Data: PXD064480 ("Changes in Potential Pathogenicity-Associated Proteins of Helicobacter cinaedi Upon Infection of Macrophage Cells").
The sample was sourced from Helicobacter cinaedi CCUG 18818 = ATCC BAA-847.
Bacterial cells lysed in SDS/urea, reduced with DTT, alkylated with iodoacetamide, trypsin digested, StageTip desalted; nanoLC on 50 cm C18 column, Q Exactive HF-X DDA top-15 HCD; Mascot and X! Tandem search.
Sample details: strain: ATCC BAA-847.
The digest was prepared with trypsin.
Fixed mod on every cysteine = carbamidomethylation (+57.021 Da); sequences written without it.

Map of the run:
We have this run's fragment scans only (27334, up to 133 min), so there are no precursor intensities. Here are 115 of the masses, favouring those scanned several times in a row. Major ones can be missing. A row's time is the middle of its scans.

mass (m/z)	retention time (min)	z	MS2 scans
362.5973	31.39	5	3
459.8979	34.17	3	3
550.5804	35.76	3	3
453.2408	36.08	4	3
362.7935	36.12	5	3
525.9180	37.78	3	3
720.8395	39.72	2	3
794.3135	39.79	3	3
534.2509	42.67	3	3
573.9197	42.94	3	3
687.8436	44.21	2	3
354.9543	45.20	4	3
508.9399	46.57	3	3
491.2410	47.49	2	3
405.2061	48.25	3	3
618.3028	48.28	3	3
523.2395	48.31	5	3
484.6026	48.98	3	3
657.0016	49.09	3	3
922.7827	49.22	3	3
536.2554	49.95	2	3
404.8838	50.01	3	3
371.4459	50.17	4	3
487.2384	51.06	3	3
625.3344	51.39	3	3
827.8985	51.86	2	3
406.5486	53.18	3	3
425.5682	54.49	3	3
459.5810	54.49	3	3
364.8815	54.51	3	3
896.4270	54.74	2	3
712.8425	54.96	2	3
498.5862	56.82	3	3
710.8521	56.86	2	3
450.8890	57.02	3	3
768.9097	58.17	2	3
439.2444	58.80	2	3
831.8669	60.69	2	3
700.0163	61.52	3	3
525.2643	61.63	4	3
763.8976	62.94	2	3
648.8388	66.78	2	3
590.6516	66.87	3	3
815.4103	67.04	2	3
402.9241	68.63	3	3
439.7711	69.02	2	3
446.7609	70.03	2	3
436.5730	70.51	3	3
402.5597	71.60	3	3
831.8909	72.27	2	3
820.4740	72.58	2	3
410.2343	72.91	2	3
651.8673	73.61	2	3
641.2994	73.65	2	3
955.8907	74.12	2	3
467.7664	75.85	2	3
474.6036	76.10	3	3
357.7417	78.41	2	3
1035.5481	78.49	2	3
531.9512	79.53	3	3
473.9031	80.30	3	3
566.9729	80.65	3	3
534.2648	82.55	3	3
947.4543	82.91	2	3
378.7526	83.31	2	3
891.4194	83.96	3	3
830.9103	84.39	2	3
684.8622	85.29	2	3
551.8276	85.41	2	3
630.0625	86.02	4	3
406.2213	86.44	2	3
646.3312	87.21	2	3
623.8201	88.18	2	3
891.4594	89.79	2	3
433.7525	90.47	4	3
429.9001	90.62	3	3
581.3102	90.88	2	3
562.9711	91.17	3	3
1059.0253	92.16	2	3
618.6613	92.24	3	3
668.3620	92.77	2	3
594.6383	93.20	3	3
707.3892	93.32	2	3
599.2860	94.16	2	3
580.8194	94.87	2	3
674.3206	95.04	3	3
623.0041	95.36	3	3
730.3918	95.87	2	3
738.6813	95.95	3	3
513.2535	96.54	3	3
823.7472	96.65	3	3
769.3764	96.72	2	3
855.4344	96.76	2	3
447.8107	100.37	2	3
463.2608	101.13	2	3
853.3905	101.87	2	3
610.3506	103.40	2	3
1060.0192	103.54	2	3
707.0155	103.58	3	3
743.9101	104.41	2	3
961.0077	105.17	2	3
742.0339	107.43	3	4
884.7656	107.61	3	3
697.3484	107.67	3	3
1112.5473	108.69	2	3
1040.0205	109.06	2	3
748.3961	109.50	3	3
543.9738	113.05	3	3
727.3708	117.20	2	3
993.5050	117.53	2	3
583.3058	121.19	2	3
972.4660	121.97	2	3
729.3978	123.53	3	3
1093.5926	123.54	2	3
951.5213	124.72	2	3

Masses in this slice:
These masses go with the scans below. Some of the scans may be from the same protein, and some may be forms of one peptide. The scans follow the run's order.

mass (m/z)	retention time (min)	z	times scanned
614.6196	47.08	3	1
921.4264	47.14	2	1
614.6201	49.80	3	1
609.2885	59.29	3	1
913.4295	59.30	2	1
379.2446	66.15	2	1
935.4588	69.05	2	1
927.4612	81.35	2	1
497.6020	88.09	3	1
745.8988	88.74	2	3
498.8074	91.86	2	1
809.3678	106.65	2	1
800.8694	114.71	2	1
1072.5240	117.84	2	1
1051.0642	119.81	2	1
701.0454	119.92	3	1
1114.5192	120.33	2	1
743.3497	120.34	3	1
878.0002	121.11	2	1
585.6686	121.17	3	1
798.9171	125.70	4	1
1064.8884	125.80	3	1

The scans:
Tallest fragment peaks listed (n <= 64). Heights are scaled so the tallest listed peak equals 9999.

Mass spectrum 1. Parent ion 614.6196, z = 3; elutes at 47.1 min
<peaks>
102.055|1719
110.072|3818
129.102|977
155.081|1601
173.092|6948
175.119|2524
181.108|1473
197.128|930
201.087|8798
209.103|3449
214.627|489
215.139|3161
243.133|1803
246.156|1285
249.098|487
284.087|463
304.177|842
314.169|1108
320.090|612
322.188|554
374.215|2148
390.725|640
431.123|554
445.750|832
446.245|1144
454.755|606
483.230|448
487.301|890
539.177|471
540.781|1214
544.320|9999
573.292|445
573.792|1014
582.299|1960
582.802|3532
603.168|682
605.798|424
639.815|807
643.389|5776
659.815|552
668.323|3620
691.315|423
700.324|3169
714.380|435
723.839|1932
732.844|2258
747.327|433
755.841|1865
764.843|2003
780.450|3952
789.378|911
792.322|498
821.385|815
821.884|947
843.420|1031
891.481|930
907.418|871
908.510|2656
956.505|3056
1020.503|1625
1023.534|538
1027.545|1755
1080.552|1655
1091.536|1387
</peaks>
Putative peptide: AEIEGDM(ox)GDQHVGLQAR
Estimated probability: 99%
From: Protein RecA (recA, A0AAI8ML62)
Peak identities: y1 at 175.119, y2 at 246.156, y3 at 374.215, y4 at 487.301, y5 at 544.320, y6 at 643.389, y7 at 780.450, y7^2 at 390.725, y8 at 908.510, y8^2 at 454.755, y9 at 1023.534, y10 at 1080.552, y10^2 at 540.781, y13^2 at 700.324, y14^2 at 764.843, y15^2 at 821.385, b2 at 201.087, b3 at 314.169, y8-NH3 at 891.481, y8-NH3^2 at 446.245, y13-CH4SO^2 at 668.323, y13-H2O^2 at 691.315, y14-CH4SO^2 at 732.844, y14-H2O^2 at 755.841, a2 at 173.092, internal-EI-CO at 215.139, internal-EI at 243.133, internal-GDM(ox) at 320.090, immonium E at 102.055, immonium H at 110.072, y15^2 M+1 at 821.884
Likely interfering peptide: HAIEEM(ox)LVDR [z=2] - b2 at 209.103, b3 at 322.188, y7 at 907.418, y8 at 1020.503, y9 at 1091.536

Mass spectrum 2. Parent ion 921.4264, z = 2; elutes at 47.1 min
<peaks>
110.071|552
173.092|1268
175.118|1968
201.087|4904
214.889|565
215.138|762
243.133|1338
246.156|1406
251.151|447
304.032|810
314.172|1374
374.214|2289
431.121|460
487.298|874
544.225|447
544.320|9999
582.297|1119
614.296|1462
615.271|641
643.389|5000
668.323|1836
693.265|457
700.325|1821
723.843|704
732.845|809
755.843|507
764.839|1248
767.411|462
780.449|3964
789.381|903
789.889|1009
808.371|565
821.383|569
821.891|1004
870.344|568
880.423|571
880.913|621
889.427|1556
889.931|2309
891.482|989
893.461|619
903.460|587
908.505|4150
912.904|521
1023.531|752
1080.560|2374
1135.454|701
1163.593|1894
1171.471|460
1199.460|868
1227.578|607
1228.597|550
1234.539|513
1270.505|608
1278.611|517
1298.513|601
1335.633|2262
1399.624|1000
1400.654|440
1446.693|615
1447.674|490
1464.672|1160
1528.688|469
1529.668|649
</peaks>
Same neutral mass as scan 1, at another charge and at about the same time. The peaks in common include that scan's y6, y7, y8, y9, y10, y13^2, y14^2 and y15^2.
Putative peptide: AEIEGDM(ox)GDQHVGLQAR
Estimated probability: 99%
From: Protein RecA (recA, A0AAI8ML62)
Peak identities: y1 at 175.118, y2 at 246.156, y3 at 374.214, y4 at 487.298, y5 at 544.320, y6 at 643.389, y7 at 780.449, y8 at 908.505, y9 at 1023.531, y10 at 1080.560, y11 at 1227.578, y11^2 at 614.296, y13 at 1399.624, y13^2 at 700.325, y14 at 1528.688, y14^2 at 764.839, y15^2 at 821.383, b2 at 201.087, b3 at 314.172, b6 at 615.271, b11 at 1199.460, b12 at 1298.513, y8-NH3 at 891.482, y11-CH4SO at 1163.593, y11-CH4SO^2 at 582.297, y12-CH4SO at 1278.611, y13-CH4SO at 1335.633, y13-CH4SO^2 at 668.323, y14-CH4SO at 1464.672, y14-CH4SO^2 at 732.845, y14-H2O^2 at 755.843, y15-CH4SO^2 at 789.381, b9-CH4SO at 870.344, b12-CH4SO at 1234.539, a2 at 173.092, a11 at 1171.471, precursor-CH4SO^2 at 889.427, precursor-NH3^2 at 912.904, internal-EI-CO at 215.138, internal-EI at 243.133, immonium H at 110.071, y15-CH4SO^2 M+1 at 789.889, y15^2 M+1 at 821.891, precursor-CH4SO^2 M+1 at 889.931

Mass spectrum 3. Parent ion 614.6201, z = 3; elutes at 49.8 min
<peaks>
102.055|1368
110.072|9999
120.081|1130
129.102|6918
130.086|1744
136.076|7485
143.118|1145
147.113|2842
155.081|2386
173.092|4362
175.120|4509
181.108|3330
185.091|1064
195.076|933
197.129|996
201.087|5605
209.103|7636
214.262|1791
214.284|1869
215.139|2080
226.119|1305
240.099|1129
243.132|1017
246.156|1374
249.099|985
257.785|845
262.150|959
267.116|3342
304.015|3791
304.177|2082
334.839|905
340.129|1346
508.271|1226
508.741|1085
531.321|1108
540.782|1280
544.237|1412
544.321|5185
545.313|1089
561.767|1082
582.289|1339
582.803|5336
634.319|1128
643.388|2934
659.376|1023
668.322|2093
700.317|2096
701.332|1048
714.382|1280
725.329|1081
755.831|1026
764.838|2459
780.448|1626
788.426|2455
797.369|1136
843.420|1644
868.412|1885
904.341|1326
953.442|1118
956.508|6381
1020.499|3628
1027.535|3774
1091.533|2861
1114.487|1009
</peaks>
Same neutral mass as scan 2, at another charge, but 3 min later. Shared peaks include that scan's b2, y1, y2, y5, y6, y7, y13^2 and y14^2.
Putative peptide: AEIEGDM(ox)GDQHVGLQAR
Estimated probability: 99%
From: Protein RecA (recA, A0AAI8ML62)
Peak identities: y1 at 175.120, y2 at 246.156, y5 at 544.321, y6 at 643.388, y7 at 780.448, y10^2 at 540.782, y13^2 at 700.317, y14^2 at 764.838, b2 at 201.087, y13-CH4SO^2 at 668.322, y14-H2O^2 at 755.831, a2 at 173.092, immonium E at 102.055, immonium H at 110.072

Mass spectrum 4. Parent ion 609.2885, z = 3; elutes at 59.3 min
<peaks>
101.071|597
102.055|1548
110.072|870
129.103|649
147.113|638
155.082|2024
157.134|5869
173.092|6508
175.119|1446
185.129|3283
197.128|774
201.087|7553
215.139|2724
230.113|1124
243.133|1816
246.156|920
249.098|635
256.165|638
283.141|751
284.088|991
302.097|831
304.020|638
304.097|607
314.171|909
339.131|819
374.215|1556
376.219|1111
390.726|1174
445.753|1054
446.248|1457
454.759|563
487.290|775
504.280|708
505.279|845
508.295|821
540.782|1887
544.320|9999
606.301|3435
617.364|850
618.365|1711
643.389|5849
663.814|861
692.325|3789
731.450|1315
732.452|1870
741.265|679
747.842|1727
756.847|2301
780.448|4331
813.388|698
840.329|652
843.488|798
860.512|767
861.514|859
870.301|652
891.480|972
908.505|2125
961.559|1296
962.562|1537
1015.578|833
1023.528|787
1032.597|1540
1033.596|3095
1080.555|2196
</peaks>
Compared with scan 1, the neutral mass is about 15.99 Da lighter. Shared peaks include that scan's y6, y7, y7^2, y8, y8^2, y9, y10 and y10^2. Moved by the same mass, divided by the ion's charge: scan 1's y13^2 to 692.325, y14^2 to 756.847, y15^2 to 813.388.
Putative peptide: AEIEGDMGDQHVGLQAR
Estimated probability: 99%
From: Protein RecA (recA, A0AAI8ML62)
Peak identities: y1 at 175.119, y2 at 246.156, y3 at 374.215, y5 at 544.320, y6 at 643.389, y7 at 780.448, y7^2 at 390.726, y8 at 908.505, y8^2 at 454.759, y9 at 1023.528, y10 at 1080.555, y10^2 at 540.782, y11^2 at 606.301, y12^2 at 663.814, y13^2 at 692.325, y14^2 at 756.847, y15^2 at 813.388, b2 at 201.087, b3 at 314.171, y8-NH3 at 891.480, y8-NH3^2 at 446.248, y14-H2O^2 at 747.842, a2 at 173.092, internal-EI-CO at 215.139, internal-EI at 243.133, internal-EGD-H2O at 284.088, internal-EGD at 302.097, internal-GDM at 304.097, immonium Q at 101.071, immonium E at 102.055, immonium H at 110.072
Likely interfering peptide: AIATQIIQTQK [z=2] - y1 at 147.113, b2 at 185.129, b3 at 256.165, y3 at 376.219, y4 at 504.280, y5 at 617.364

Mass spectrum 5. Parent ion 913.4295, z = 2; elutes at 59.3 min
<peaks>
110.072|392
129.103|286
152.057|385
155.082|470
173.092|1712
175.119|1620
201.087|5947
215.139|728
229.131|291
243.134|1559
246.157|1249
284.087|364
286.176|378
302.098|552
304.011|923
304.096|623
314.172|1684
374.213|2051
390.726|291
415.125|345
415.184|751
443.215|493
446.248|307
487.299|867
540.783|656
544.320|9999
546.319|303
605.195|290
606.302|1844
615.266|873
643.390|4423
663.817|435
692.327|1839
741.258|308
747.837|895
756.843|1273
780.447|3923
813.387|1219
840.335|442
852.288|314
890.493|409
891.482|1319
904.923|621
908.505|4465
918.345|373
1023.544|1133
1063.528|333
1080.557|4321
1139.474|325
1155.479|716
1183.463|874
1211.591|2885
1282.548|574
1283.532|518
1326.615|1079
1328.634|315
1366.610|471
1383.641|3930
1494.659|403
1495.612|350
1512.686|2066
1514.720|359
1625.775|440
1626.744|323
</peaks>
The same neutral mass as scan 4, at another charge and at about the same time. The peaks in common include that scan's y9, y10, y10^2, y11^2, y12^2, y13^2, y14^2 and y15^2.
Putative peptide: AEIEGDMGDQHVGLQAR
Estimated probability: 99%
From: Protein RecA (recA, A0AAI8ML62)
Peak identities: y1 at 175.119, y2 at 246.157, y3 at 374.213, y4 at 487.299, y5 at 544.320, y6 at 643.390, y7 at 780.447, y8 at 908.505, y9 at 1023.544, y10 at 1080.557, y10^2 at 540.783, y11 at 1211.591, y11^2 at 606.302, y12 at 1326.615, y12^2 at 663.817, y13 at 1383.641, y13^2 at 692.327, y14 at 1512.686, y14^2 at 756.843, y15 at 1625.775, y15^2 at 813.387, b2 at 201.087, b3 at 314.172, b4 at 443.215, b6 at 615.266, b9 at 918.345, b11 at 1183.463, b12 at 1282.548, y2-NH3 at 229.131, y8-NH3 at 891.482, y8-NH3^2 at 446.248, y10-NH3 at 1063.528, y13-NH3 at 1366.610, y14-H2O at 1494.659, y14-H2O^2 at 747.837, a2 at 173.092, a3 at 286.176, a11 at 1155.479, precursor-NH3^2 at 904.923, internal-EI-CO at 215.139, internal-EI at 243.134, internal-EGD-H2O at 284.087, internal-EGD at 302.098, internal-GDM at 304.096, internal-IEGD at 415.184, immonium H at 110.072

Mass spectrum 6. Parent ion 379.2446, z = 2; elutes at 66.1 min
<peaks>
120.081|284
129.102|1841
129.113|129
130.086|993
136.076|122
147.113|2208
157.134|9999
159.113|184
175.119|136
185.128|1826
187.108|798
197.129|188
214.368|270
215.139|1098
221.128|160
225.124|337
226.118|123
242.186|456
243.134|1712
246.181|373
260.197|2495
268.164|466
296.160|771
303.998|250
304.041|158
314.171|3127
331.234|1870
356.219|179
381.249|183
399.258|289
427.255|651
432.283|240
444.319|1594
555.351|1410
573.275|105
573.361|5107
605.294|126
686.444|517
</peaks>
Putative peptide: AIELALK
Estimated probability: 99%
From: Protein RecA (recA, A0AAI8ML62)
Peak identities: y1 at 147.113, y2 at 260.197, y3 at 331.234, y4 at 444.319, y5 at 573.361, y6 at 686.444, b2 at 185.128, b3 at 314.171, b4 at 427.255, y1-H2O at 129.102, y1-NH3 at 130.086, y2-H2O at 242.186, y5-H2O at 555.351, b3-H2O at 296.160, a2 at 157.134, a4 at 399.258, internal-IE-CO at 215.139, internal-IE-H2O at 225.124, internal-IE at 243.134, internal-IEL at 356.219

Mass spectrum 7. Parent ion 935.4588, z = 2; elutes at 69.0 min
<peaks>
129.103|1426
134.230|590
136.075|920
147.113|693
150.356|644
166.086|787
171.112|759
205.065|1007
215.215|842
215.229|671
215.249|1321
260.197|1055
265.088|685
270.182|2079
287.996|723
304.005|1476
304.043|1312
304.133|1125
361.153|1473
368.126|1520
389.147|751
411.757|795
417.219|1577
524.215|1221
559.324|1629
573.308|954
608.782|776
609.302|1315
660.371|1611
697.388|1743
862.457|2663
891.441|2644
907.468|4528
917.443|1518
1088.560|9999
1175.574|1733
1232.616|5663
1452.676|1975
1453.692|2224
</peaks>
Putative peptide: IGVM(ox)GYGSPETTTGGNALK with an M+1 precursor
Estimated probability: 99%
From: Protein RecA (recA, A0AAI8ML62)
Peak identities: y1 at 147.113, y2 at 260.197, y6 at 559.324, y7 at 660.371, y9 at 862.457, y11 at 1088.560, y12 at 1175.574, y13 at 1232.616, y15 at 1452.676, b2 at 171.112, b3 at 270.182, b4 at 417.219, y1-H2O at 129.103, b6-CH4SO at 573.308, internal-M(ox)G at 205.065, internal-GVM(ox) at 304.133, internal-GVM(ox)G at 361.153, internal-M(ox)GY at 368.126, immonium Y at 136.075

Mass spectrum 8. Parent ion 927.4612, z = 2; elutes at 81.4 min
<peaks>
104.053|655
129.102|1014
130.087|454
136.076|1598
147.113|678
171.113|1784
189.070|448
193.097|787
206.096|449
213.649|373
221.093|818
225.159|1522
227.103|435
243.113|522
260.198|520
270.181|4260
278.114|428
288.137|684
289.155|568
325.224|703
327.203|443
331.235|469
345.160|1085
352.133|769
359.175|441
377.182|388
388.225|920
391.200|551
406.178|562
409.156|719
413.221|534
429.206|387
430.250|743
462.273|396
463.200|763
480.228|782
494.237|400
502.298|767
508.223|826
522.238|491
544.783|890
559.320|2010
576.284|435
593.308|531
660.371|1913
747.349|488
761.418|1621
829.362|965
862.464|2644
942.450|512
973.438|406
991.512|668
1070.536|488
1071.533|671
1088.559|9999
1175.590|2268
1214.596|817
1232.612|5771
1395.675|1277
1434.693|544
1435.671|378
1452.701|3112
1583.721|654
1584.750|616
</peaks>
Putative peptide: IGVMGYGSPETTTGGNALK with an M+1 precursor
Estimated probability: 99%
From: Protein RecA (recA, A0AAI8ML62)
Peak identities: y1 at 147.113, y2 at 260.198, y3 at 331.235, y5 at 502.298, y6 at 559.320, y7 at 660.371, y8 at 761.418, y9 at 862.464, y10 at 991.512, y11 at 1088.559, y11^2 at 544.783, y12 at 1175.590, y13 at 1232.612, y14 at 1395.675, y15 at 1452.701, b2 at 171.113, b3 at 270.181, y1-H2O at 129.102, y1-NH3 at 130.087, y11-NH3 at 1071.533, y13-H2O at 1214.596, y15-H2O at 1434.693, y15-NH3 at 1435.671, b8-H2O at 747.349, b10-H2O at 973.438, internal-MG at 189.070, internal-GY-CO at 193.097, internal-GY at 221.093, internal-PE at 227.103, internal-GYG at 278.114, internal-GVM at 288.137, internal-GVMG at 345.160, internal-MGY at 352.133, internal-MGYG at 409.156, immonium M at 104.053, immonium Y at 136.076

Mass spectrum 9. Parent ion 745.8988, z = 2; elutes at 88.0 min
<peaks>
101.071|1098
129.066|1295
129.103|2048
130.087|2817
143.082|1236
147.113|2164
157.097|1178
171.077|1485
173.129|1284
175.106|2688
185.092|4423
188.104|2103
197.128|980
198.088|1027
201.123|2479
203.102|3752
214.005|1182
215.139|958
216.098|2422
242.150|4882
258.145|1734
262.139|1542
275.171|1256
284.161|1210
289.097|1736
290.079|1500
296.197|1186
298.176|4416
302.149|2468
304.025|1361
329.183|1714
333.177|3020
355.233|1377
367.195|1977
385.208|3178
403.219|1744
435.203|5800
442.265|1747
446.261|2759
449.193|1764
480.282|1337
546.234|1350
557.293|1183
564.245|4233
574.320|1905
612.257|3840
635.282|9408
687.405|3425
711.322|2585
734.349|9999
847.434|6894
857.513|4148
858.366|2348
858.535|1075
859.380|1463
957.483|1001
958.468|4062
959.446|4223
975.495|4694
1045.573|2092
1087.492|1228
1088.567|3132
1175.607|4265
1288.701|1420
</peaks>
Putative peptide: TTLSLQIVAECQK
Estimated probability: 99%
From: Protein RecA (recA, A0AAI8ML62)
Peak identities: y1 at 147.113, y2 at 275.171, y3 at 435.203, y4 at 564.245, y5 at 635.282, y6 at 734.349, y7 at 847.434, y8 at 975.495, y9 at 1088.567, y10 at 1175.607, y11 at 1288.701, b2 at 203.102, b4 at 403.219, y1-H2O at 129.103, y1-NH3 at 130.087, y2-NH3 at 258.145, y4-H2O at 546.234, y8-H2O at 957.483, y8-NH3 at 958.468, b2-H2O at 185.092, b3-H2O at 298.176, b4-H2O at 385.208, a2 at 175.106, internal-LS-CO at 173.129, internal-TL-H2O at 197.128, internal-LS at 201.123, internal-TL at 215.139, internal-LQ at 242.150, internal-CQ at 289.097, internal-EC at 290.079, internal-SLQ at 329.183, internal-LQI at 355.233, internal-LSLQ at 442.265, immonium Q at 101.071
Likely interfering peptide: NTNDGMGIIQIADK [z=2] - b2 at 216.098, y2 at 262.139, y3 at 333.177, y4 at 446.261, y5 at 574.320, y6 at 687.405, y8 at 857.513, y10 at 1045.573

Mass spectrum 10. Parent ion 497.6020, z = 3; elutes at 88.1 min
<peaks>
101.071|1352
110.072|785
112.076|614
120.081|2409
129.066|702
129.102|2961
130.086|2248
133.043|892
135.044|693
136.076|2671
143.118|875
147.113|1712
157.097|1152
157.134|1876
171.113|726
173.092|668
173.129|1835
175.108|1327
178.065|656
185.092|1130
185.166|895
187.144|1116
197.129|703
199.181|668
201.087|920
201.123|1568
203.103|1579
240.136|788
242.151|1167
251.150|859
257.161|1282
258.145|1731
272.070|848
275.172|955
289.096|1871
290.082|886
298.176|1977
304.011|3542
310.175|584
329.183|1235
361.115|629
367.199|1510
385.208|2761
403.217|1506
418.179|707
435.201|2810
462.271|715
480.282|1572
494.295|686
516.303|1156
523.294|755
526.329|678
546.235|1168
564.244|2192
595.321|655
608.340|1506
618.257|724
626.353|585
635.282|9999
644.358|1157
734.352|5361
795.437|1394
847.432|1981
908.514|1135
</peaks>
The same neutral mass as scan 9, in a different charge state and at about the same time. Shared peaks include that scan's b4, y1, y2, y3, y4, y5, y6 and y7.
Putative peptide: TTLSLQIVAECQK
Estimated probability: 99%
From: Protein RecA (recA, A0AAI8ML62)
Peak identities: y1 at 147.113, y2 at 275.172, y3 at 435.201, y4 at 564.244, y5 at 635.282, y6 at 734.352, y7 at 847.432, b2 at 203.103, b4 at 403.217, b5 at 516.303, b6 at 644.358, y1-H2O at 129.102, y1-NH3 at 130.086, y2-H2O at 257.161, y2-NH3 at 258.145, y3-NH3 at 418.179, y4-H2O at 546.235, y5-NH3 at 618.257, b2-H2O at 185.092, b3-H2O at 298.176, b4-H2O at 385.208, b6-H2O at 626.353, a2 at 175.108, internal-VA-CO at 143.118, internal-VA at 171.113, internal-AE-CO at 173.092, internal-LS-CO at 173.129, internal-AE at 201.087, internal-LS at 201.123, internal-LQ at 242.151, internal-EC-H2O at 272.070, internal-CQ at 289.096, internal-EC at 290.082, internal-SLQ at 329.183, internal-AEC at 361.115, immonium Q at 101.071, immonium C(cam) at 133.043

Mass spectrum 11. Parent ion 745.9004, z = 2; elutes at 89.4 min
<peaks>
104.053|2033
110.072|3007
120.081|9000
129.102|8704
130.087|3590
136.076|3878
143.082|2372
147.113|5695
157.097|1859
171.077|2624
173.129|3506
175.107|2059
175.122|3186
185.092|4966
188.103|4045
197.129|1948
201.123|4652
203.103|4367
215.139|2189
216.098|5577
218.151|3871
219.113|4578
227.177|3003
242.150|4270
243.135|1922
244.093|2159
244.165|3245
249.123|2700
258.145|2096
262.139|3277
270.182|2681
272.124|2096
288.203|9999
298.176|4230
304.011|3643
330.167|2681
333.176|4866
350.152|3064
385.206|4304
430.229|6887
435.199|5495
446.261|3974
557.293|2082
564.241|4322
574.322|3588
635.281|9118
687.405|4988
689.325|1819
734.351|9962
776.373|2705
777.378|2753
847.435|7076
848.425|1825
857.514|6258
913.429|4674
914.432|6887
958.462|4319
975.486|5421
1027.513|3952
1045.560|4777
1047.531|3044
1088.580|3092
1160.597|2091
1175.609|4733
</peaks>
The same neutral mass as scan 10, at another charge. Shared peaks include scan 10's b2, y1, y3, y4, y5, y6 and y7.
Putative peptide: TTLSLQIVAECQK
Estimated probability: 99%
From: Protein RecA (recA, A0AAI8ML62)
Peak identities: y1 at 147.113, y3 at 435.199, y4 at 564.241, y5 at 635.281, y6 at 734.351, y7 at 847.435, y8 at 975.486, y9 at 1088.580, y10 at 1175.609, b2 at 203.103, y1-H2O at 129.102, y1-NH3 at 130.087, y2-NH3 at 258.145, y8-NH3 at 958.462, b2-H2O at 185.092, b3-H2O at 298.176, b4-H2O at 385.206, a2 at 175.107
Likely interfering peptide: NTNDGMGIIQIADK [z=2] - b2 at 216.098, y2 at 262.139, y3 at 333.176, y4 at 446.261, y5 at 574.322, y6 at 687.405, y8 at 857.514, y11 at 1160.597

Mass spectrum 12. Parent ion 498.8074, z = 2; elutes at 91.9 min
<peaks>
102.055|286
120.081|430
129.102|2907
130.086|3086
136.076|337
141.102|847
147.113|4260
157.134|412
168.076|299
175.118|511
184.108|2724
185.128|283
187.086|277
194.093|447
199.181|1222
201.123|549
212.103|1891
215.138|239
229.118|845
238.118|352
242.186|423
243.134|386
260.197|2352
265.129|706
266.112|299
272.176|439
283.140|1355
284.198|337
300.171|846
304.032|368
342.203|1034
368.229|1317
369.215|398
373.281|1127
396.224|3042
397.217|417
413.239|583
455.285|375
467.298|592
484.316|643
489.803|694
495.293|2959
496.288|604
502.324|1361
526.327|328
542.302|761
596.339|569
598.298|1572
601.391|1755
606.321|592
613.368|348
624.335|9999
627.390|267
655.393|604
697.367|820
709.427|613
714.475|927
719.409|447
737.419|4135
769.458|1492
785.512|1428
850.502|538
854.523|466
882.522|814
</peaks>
Putative peptide: none found

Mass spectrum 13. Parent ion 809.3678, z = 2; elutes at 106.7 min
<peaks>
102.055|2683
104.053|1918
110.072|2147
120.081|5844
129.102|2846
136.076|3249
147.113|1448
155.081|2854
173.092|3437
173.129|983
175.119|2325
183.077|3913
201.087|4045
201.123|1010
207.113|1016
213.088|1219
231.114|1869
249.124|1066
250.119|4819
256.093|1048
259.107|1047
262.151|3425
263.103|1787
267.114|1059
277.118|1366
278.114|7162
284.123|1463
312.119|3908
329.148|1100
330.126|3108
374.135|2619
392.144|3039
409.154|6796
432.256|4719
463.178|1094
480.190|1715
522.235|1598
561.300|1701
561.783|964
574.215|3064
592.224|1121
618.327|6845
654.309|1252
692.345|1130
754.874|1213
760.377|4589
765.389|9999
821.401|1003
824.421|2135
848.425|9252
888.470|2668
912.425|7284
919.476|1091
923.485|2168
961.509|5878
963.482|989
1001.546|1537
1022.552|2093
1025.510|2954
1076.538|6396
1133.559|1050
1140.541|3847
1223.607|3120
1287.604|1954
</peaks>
Putative peptide: EAEFDIM(ox)FGEGISR with an M+1 precursor
Estimated probability: 99%
From: Protein RecA (recA, A0AAI8ML62)
Peak identities: y1 at 175.119, y2 at 262.151, y4 at 432.256, y5 at 561.300, y6 at 618.327, y7 at 765.389, y8 at 912.425, y9 at 1025.510, y10 at 1140.541, y11 at 1287.604, b2 at 201.087, b3 at 330.126, b5 at 592.224, y8-CH4SO at 848.425, y9-CH4SO at 961.509, y10-CH4SO at 1076.538, y11-CH4SO at 1223.607, b2-H2O at 183.077, b3-H2O at 312.119, b5-H2O at 574.215, a1 at 102.055, a2 at 173.092, internal-IS-CO at 173.129, internal-IS at 201.123, internal-EF-CO at 249.124, internal-EF-H2O at 259.107, internal-FD at 263.103, internal-EF at 277.118, internal-EFD-H2O at 374.135, internal-EFD at 392.144, immonium M at 104.053, immonium F at 120.081

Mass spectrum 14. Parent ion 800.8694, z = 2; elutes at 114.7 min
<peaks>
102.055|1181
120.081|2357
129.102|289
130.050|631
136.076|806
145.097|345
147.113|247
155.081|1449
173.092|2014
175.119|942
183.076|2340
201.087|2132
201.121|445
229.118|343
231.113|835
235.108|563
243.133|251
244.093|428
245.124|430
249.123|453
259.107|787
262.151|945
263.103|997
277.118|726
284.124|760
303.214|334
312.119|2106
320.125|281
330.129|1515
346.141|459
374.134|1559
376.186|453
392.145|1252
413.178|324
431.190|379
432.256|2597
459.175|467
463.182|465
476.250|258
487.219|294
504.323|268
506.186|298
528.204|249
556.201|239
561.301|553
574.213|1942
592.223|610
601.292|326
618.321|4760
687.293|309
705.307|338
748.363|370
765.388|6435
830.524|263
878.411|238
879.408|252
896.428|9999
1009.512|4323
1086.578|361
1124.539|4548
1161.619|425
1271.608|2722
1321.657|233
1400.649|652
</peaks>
Putative peptide: EAEFDIMFGEGISR
Estimated probability: 99%
From: Protein RecA (recA, A0AAI8ML62)
Peak identities: y1 at 175.119, y2 at 262.151, y4 at 432.256, y5 at 561.301, y6 at 618.321, y7 at 765.388, y8 at 896.428, y9 at 1009.512, y10 at 1124.539, y11 at 1271.608, y12 at 1400.649, b2 at 201.087, b3 at 330.129, b5 at 592.223, b6 at 705.307, y2-NH3 at 245.124, y6-NH3 at 601.292, y7-NH3 at 748.363, y8-H2O at 878.411, y8-NH3 at 879.408, b2-H2O at 183.076, b3-H2O at 312.119, b5-H2O at 574.213, b6-H2O at 687.293, a1 at 102.055, a2 at 173.092, internal-DI at 229.118, internal-FD-CO at 235.108, internal-GEG at 244.093, internal-EF-CO at 249.123, internal-EF-H2O at 259.107, internal-FD at 263.103, internal-EF at 277.118, internal-EFD-H2O at 374.134, internal-FDI at 376.186, internal-EFD at 392.145, internal-AEFD at 463.182, immonium F at 120.081

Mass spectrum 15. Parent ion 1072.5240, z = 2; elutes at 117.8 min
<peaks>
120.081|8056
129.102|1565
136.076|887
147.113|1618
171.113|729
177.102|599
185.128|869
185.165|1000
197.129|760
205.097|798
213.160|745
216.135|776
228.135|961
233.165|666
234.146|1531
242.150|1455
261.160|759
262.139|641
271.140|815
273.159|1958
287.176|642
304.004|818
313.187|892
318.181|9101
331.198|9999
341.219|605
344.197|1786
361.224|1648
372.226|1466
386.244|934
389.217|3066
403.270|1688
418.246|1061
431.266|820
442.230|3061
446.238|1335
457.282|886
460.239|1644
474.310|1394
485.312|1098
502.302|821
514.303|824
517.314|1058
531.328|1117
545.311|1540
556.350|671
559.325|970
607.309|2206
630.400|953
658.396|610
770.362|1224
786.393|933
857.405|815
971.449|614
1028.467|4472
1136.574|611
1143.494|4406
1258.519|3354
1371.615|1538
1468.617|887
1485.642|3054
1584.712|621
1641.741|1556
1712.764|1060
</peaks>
Putative peptide: M(ox)KIGVM(ox)GYGSPETTTGGNALK
Estimated probability: 85%
From: Protein RecA (recA, A0AAI8ML62)
Peak identities: y1 at 147.113, y5 at 502.302, y6 at 559.325, b3 at 389.217, b4 at 446.238, b5 at 545.311, y1-H2O at 129.102, a3 at 361.224, a4 at 418.246, a5 at 517.314, immonium Y at 136.076

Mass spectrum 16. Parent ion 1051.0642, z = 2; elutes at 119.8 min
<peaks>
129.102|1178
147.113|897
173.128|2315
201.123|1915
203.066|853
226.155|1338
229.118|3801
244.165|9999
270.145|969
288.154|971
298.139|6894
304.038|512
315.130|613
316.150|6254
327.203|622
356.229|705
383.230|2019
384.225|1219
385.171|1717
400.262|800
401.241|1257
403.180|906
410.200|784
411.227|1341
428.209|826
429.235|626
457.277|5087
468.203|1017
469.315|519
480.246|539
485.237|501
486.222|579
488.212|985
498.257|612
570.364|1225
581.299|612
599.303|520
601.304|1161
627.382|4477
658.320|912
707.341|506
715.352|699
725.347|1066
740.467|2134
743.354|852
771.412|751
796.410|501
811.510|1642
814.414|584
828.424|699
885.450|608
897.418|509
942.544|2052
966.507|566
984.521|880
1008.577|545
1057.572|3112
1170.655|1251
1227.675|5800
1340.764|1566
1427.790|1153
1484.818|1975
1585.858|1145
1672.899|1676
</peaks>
Putative peptide: IDSISTGSLGLDMALGIGGVPK
Estimated probability: 99%
From: Protein RecA (recA, A0AAI8ML62)
Peak identities: y1 at 147.113, y2 at 244.165, y5 at 457.277, y6 at 570.364, y7 at 627.382, y8 at 740.467, y9 at 811.510, y10 at 942.544, y11 at 1057.572, y12 at 1170.655, y13 at 1227.675, y14 at 1340.764, y15 at 1427.790, y16 at 1484.818, y17 at 1585.858, y18 at 1672.899, b2 at 229.118, b3 at 316.150, b4 at 429.235, y1-H2O at 129.102, y2-H2O at 226.155, y4-NH3 at 383.230, b3-H2O at 298.139, b4-H2O at 411.227, b5-H2O at 498.257, b6-H2O at 599.303, b8-H2O at 743.354, a2 at 201.123, a3 at 288.154, a4 at 401.241, internal-DS at 203.066, internal-IGGV at 327.203, internal-DSIS at 403.180

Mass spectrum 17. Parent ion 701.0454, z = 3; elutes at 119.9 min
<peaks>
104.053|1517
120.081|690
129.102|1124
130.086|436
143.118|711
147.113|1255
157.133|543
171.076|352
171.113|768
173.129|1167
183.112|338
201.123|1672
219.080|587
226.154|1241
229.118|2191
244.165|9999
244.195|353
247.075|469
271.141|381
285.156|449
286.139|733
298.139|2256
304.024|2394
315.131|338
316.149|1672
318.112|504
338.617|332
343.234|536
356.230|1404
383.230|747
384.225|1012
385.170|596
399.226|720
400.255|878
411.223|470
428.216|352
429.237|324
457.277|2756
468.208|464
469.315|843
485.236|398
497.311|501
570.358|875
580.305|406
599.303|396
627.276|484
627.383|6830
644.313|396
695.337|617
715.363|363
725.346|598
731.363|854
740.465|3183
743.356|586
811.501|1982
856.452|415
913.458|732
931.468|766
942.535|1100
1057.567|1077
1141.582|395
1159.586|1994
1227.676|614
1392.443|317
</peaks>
The same neutral mass as scan 16, in a different charge state and at about the same time. Recurring here: scan 16's y5, y6, y7, y8, y9, y10, y11 and y13.
Putative peptide: IDSISTGSLGLDMALGIGGVPK
Estimated probability: 99%
From: Protein RecA (recA, A0AAI8ML62)
Peak identities: y1 at 147.113, y2 at 244.165, y3 at 343.234, y4 at 400.255, y5 at 457.277, y6 at 570.358, y7 at 627.383, y8 at 740.465, y9 at 811.501, y10 at 942.535, y11 at 1057.567, y13 at 1227.676, b2 at 229.118, b3 at 316.149, b4 at 429.237, b10 at 931.468, b12 at 1159.586, y1-H2O at 129.102, y1-NH3 at 130.086, y2-H2O at 226.154, y4-NH3 at 383.230, b3-H2O at 298.139, b4-H2O at 411.223, b6-H2O at 599.303, b8-H2O at 743.356, b10-H2O at 913.458, b12-H2O at 1141.582, a2 at 201.123, internal-LG-CO at 143.118, internal-LG at 171.113, internal-DM-CO at 219.080, internal-DM at 247.075, internal-GIGG at 285.156, internal-GLD at 286.139, internal-DMA at 318.112, internal-LGLD at 399.226, immonium M at 104.053

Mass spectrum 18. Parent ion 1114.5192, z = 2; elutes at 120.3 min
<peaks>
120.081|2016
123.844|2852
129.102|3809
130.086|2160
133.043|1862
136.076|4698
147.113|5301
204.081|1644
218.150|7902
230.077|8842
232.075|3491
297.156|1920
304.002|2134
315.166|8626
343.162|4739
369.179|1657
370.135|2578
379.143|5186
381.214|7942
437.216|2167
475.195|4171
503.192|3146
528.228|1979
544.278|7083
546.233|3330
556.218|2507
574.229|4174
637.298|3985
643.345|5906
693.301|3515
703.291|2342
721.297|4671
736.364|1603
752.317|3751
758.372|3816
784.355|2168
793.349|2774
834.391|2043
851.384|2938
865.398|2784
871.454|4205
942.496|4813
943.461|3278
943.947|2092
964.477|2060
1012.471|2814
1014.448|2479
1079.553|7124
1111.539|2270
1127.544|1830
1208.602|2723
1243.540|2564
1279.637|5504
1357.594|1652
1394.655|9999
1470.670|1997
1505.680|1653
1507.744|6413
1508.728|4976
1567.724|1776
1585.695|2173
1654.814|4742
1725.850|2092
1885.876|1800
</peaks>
Putative peptide: N(deam)GGICAFIDAEHALDVYYAK
Estimated probability: 98%
From: Protein RecA (recA, A0AAI8ML62)
Peak identities: y1 at 147.113, y2 at 218.150, y3 at 381.214, y4 at 544.278, y5 at 643.345, y6 at 758.372, y7 at 871.454, y8 at 942.496, y9 at 1079.553, y10 at 1208.602, y11 at 1279.637, y12 at 1394.655, y13 at 1507.744, y14 at 1654.814, y15 at 1725.850, y16 at 1885.876, b3 at 230.077, b4 at 343.162, b5 at 503.192, b6 at 574.229, b7 at 721.297, b8 at 834.391, b13 at 1357.594, b14 at 1470.670, b15 at 1585.695, b15^2 at 793.349, y1-H2O at 129.102, y1-NH3 at 130.086, b6-H2O at 556.218, b7-H2O at 703.291, b15-H2O^2 at 784.355, a4 at 315.166, a5 at 475.195, a6 at 546.233, a7 at 693.301, internal-CA-CO at 204.081, internal-CA at 232.075, internal-CAF at 379.143, internal-HALD at 437.216, immonium F at 120.081, immonium C(cam) at 133.043, immonium Y at 136.076

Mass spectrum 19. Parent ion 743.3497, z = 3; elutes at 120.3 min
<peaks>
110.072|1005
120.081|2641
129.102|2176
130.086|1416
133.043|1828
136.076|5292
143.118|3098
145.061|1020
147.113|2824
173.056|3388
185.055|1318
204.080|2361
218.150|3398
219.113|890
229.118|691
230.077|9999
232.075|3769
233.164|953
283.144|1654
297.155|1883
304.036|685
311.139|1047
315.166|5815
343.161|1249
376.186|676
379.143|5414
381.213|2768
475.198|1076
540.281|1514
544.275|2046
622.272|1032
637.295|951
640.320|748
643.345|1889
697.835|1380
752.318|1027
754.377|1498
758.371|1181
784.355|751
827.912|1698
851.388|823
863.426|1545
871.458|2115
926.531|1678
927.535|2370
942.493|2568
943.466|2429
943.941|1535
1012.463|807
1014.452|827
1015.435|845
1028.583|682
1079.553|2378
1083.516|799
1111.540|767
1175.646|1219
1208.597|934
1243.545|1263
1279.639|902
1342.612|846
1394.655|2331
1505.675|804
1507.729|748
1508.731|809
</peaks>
The same neutral mass as scan 18, at another charge and at about the same time. Shared peaks include scan 18's y6, y7, y8, y9, y10, y11, y12 and y13.
Putative peptide: N(deam)GGICAFIDAEHALDVYYAK
Estimated probability: 98%
From: Protein RecA (recA, A0AAI8ML62)
Peak identities: y1 at 147.113, y2 at 218.150, y3 at 381.213, y4 at 544.275, y5 at 643.345, y6 at 758.371, y7 at 871.458, y8 at 942.493, y9 at 1079.553, y9^2 at 540.281, y10 at 1208.597, y11 at 1279.639, y11^2 at 640.320, y12 at 1394.655, y12^2 at 697.835, y13 at 1507.729, y13^2 at 754.377, y14^2 at 827.912, y15^2 at 863.426, b2 at 173.056, b3 at 230.077, b4 at 343.161, y1-H2O at 129.102, y1-NH3 at 130.086, b15-H2O^2 at 784.355, a2 at 145.061, a4 at 315.166, internal-CA-CO at 204.080, internal-AF at 219.113, internal-ID at 229.118, internal-CA at 232.075, internal-FID at 376.186, internal-CAF at 379.143, immonium H at 110.072, immonium F at 120.081, immonium C(cam) at 133.043, immonium Y at 136.076, y13 M+1 at 1508.731

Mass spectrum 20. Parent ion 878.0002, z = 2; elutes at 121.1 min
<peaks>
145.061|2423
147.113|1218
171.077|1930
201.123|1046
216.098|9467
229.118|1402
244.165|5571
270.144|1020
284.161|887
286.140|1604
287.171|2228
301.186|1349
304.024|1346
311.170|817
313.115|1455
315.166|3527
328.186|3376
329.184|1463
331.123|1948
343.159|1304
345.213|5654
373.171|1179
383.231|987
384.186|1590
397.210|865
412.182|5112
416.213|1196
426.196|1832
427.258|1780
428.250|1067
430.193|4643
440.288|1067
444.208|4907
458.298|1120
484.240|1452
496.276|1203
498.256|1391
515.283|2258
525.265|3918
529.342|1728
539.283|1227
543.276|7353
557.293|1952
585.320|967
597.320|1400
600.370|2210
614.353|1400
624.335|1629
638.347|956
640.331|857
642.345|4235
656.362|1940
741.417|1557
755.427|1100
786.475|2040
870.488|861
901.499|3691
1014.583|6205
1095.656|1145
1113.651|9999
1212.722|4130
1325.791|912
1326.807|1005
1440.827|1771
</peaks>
Putative peptide: SGAVDLVVIDSVAALTPK
Estimated probability: 99%
From: Protein RecA (recA, A0AAI8ML62)
Peak identities: y1 at 147.113, y2 at 244.165, y3 at 345.213, y4 at 458.298, y6 at 600.370, y8 at 786.475, y9 at 901.499, y10 at 1014.583, y11 at 1113.651, y12 at 1212.722, y13 at 1325.791, y14 at 1440.827, b2 at 145.061, b3 at 216.098, b4 at 315.166, b5 at 430.193, b6 at 543.276, b7 at 642.345, b8 at 741.417, y3-NH3 at 328.186, y4-H2O at 440.288, b5-H2O at 412.182, b6-H2O at 525.265, b7-H2O at 624.335, a4 at 287.171, a6 at 515.283, a7 at 614.353, internal-DL-CO at 201.123, internal-DL at 229.118, internal-AVD at 286.140, internal-SVAA at 329.184, internal-GAVD at 343.159, internal-DSVA at 373.171, internal-ALTP at 383.231, internal-VDLV at 427.258

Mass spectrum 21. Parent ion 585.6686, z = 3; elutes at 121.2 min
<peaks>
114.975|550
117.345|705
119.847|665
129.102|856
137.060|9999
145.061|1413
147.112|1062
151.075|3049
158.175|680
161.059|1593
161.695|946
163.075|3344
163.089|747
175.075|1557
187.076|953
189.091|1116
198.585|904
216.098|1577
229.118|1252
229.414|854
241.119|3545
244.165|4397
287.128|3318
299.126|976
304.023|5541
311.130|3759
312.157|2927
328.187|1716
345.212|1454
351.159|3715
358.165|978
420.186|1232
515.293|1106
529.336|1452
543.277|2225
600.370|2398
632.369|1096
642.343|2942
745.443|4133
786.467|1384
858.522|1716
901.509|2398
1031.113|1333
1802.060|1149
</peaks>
The same neutral mass as scan 20, at another charge and at about the same time. Recurring here: that scan's b6, b7, y1, y2, y3, y6, y8 and y9.
Putative peptide: SGAVDLVVIDSVAALTPK
Estimated probability: 99%
From: Protein RecA (recA, A0AAI8ML62)
Peak identities: y1 at 147.112, y2 at 244.165, y3 at 345.212, y5 at 529.336, y6 at 600.370, y8 at 786.467, y9 at 901.509, b2 at 145.061, b3 at 216.098, b6 at 543.277, b7 at 642.343, y1-H2O at 129.102, y3-NH3 at 328.187

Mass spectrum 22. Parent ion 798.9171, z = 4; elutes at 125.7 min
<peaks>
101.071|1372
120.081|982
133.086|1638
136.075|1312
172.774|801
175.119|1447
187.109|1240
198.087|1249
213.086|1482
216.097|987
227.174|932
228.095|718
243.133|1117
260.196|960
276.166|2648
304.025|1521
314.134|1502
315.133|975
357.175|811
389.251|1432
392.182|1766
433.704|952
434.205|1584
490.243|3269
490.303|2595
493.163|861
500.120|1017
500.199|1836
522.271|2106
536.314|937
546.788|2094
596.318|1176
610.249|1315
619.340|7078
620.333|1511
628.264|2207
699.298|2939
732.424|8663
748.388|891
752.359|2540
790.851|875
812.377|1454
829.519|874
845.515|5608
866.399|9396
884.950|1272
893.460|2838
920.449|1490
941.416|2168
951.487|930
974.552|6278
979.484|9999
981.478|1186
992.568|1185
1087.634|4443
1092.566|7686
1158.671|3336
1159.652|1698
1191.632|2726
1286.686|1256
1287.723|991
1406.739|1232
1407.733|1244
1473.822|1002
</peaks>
Putative peptide: HLGVDTENLLVSQPDTGEQALEILETLTR with an M+1 precursor
Estimated probability: 98%
From: Protein RecA (recA, A0AAI8ML62)
Peak identities: y1 at 175.119, y2 at 276.166, y3 at 389.251, y4 at 490.303, y5 at 619.340, y6 at 732.424, y7 at 845.515, y8 at 974.552, y9 at 1087.634, y10 at 1158.671, y16^2 at 893.460, b5 at 522.271, b7 at 752.359, b8 at 866.399, b8^2 at 433.704, b9 at 979.484, b9^2 at 490.243, b10 at 1092.566, b10^2 at 546.788, b11 at 1191.632, b11^2 at 596.318, b13 at 1406.739, y16-NH3^2 at 884.950, a9 at 951.487, internal-VS at 187.109, internal-SQ-H2O at 198.087, internal-PD at 213.086, internal-SQ at 216.097, internal-LL at 227.174, internal-LE at 243.133, internal-PDT at 314.134, internal-ENL at 357.175, internal-PDTGE at 500.199, immonium Q at 101.071, b8^2 M+1 at 434.205, b13 M+1 at 1407.733

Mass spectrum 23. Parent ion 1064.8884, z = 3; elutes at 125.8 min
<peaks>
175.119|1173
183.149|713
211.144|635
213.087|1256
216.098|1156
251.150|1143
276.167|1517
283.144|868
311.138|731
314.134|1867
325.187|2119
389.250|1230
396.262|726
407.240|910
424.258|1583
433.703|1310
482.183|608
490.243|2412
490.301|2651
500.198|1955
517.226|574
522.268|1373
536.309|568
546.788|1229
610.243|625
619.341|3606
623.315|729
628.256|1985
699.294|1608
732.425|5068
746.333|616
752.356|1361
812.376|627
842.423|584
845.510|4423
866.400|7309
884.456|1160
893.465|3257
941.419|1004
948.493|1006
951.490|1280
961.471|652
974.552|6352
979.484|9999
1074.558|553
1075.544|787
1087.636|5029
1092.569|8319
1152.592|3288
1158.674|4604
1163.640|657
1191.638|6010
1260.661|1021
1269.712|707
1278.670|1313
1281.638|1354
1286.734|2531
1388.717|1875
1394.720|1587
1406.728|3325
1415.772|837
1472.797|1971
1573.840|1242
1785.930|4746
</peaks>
Putative peptide: HLGVDTENLLVSQPDTGEQALEILETLTR with an M+1 precursor
Estimated probability: 99%
From: Protein RecA (recA, A0AAI8ML62)
Peak identities: y1 at 175.119, y2 at 276.167, y3 at 389.250, y4 at 490.301, y5 at 619.341, y6 at 732.425, y7 at 845.510, y8 at 974.552, y9 at 1087.636, y10 at 1158.674, y11 at 1286.734, y12 at 1415.772, y13 at 1472.797, y14 at 1573.840, y16 at 1785.930, y16^2 at 893.465, y21^2 at 1163.640, b2 at 251.150, b4 at 407.240, b5 at 522.268, b6 at 623.315, b7 at 752.356, b8 at 866.400, b8^2 at 433.703, b9 at 979.484, b9^2 at 490.243, b10 at 1092.569, b10^2 at 546.788, b11 at 1191.638, b12 at 1278.670, b13 at 1406.728, y11-NH3 at 1269.712, y16-H2O^2 at 884.456, y17-H2O^2 at 948.493, b9-H2O at 961.471, b10-H2O at 1074.558, b10-NH3 at 1075.544, b12-H2O at 1260.661, b13-H2O at 1388.717, a9 at 951.490, internal-PD at 213.087, internal-SQ at 216.098, internal-PDT at 314.134, internal-PDTGE at 500.198, internal-PDTGEQ at 628.256

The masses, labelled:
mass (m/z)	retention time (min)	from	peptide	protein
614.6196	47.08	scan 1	AEIEGDM(ox)GDQHVGLQAR	recA
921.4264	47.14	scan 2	AEIEGDM(ox)GDQHVGLQAR	recA
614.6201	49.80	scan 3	AEIEGDM(ox)GDQHVGLQAR	recA
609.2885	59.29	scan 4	AEIEGDMGDQHVGLQAR	recA
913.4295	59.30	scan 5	AEIEGDMGDQHVGLQAR	recA
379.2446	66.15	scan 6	AIELALK	recA
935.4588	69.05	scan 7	IGVM(ox)GYGSPETTTGGNALK with an M+1 precursor	recA
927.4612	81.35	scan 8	IGVMGYGSPETTTGGNALK with an M+1 precursor	recA
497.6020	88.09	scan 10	TTLSLQIVAECQK	recA
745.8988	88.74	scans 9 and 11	TTLSLQIVAECQK	recA
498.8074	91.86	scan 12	unlabelled	-
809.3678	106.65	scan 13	EAEFDIM(ox)FGEGISR with an M+1 precursor	recA
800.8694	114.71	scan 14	EAEFDIMFGEGISR	recA
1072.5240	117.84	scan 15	M(ox)KIGVM(ox)GYGSPETTTGGNALK	recA
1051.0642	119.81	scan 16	IDSISTGSLGLDMALGIGGVPK	recA
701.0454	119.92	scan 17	IDSISTGSLGLDMALGIGGVPK	recA
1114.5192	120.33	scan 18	N(deam)GGICAFIDAEHALDVYYAK	recA
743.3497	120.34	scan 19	N(deam)GGICAFIDAEHALDVYYAK	recA
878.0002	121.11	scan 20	SGAVDLVVIDSVAALTPK	recA
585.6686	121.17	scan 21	SGAVDLVVIDSVAALTPK	recA
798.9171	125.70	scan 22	HLGVDTENLLVSQPDTGEQALEILETLTR with an M+1 precursor	recA
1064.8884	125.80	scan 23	HLGVDTENLLVSQPDTGEQALEILETLTR with an M+1 precursor	recA

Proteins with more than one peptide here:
- Scans 1, 2, 3, 4, 5, 6, 7, 8, 9, 10, 11, 13, 14, 15, 16, 17, 18, 19, 20, 21, 22 and 23: 10 peptides of Protein RecA (recA, A0AAI8ML62). These scans cover residues 9-15, 37-58, 73-169, 197-217 and 258-271 of its 344 residues.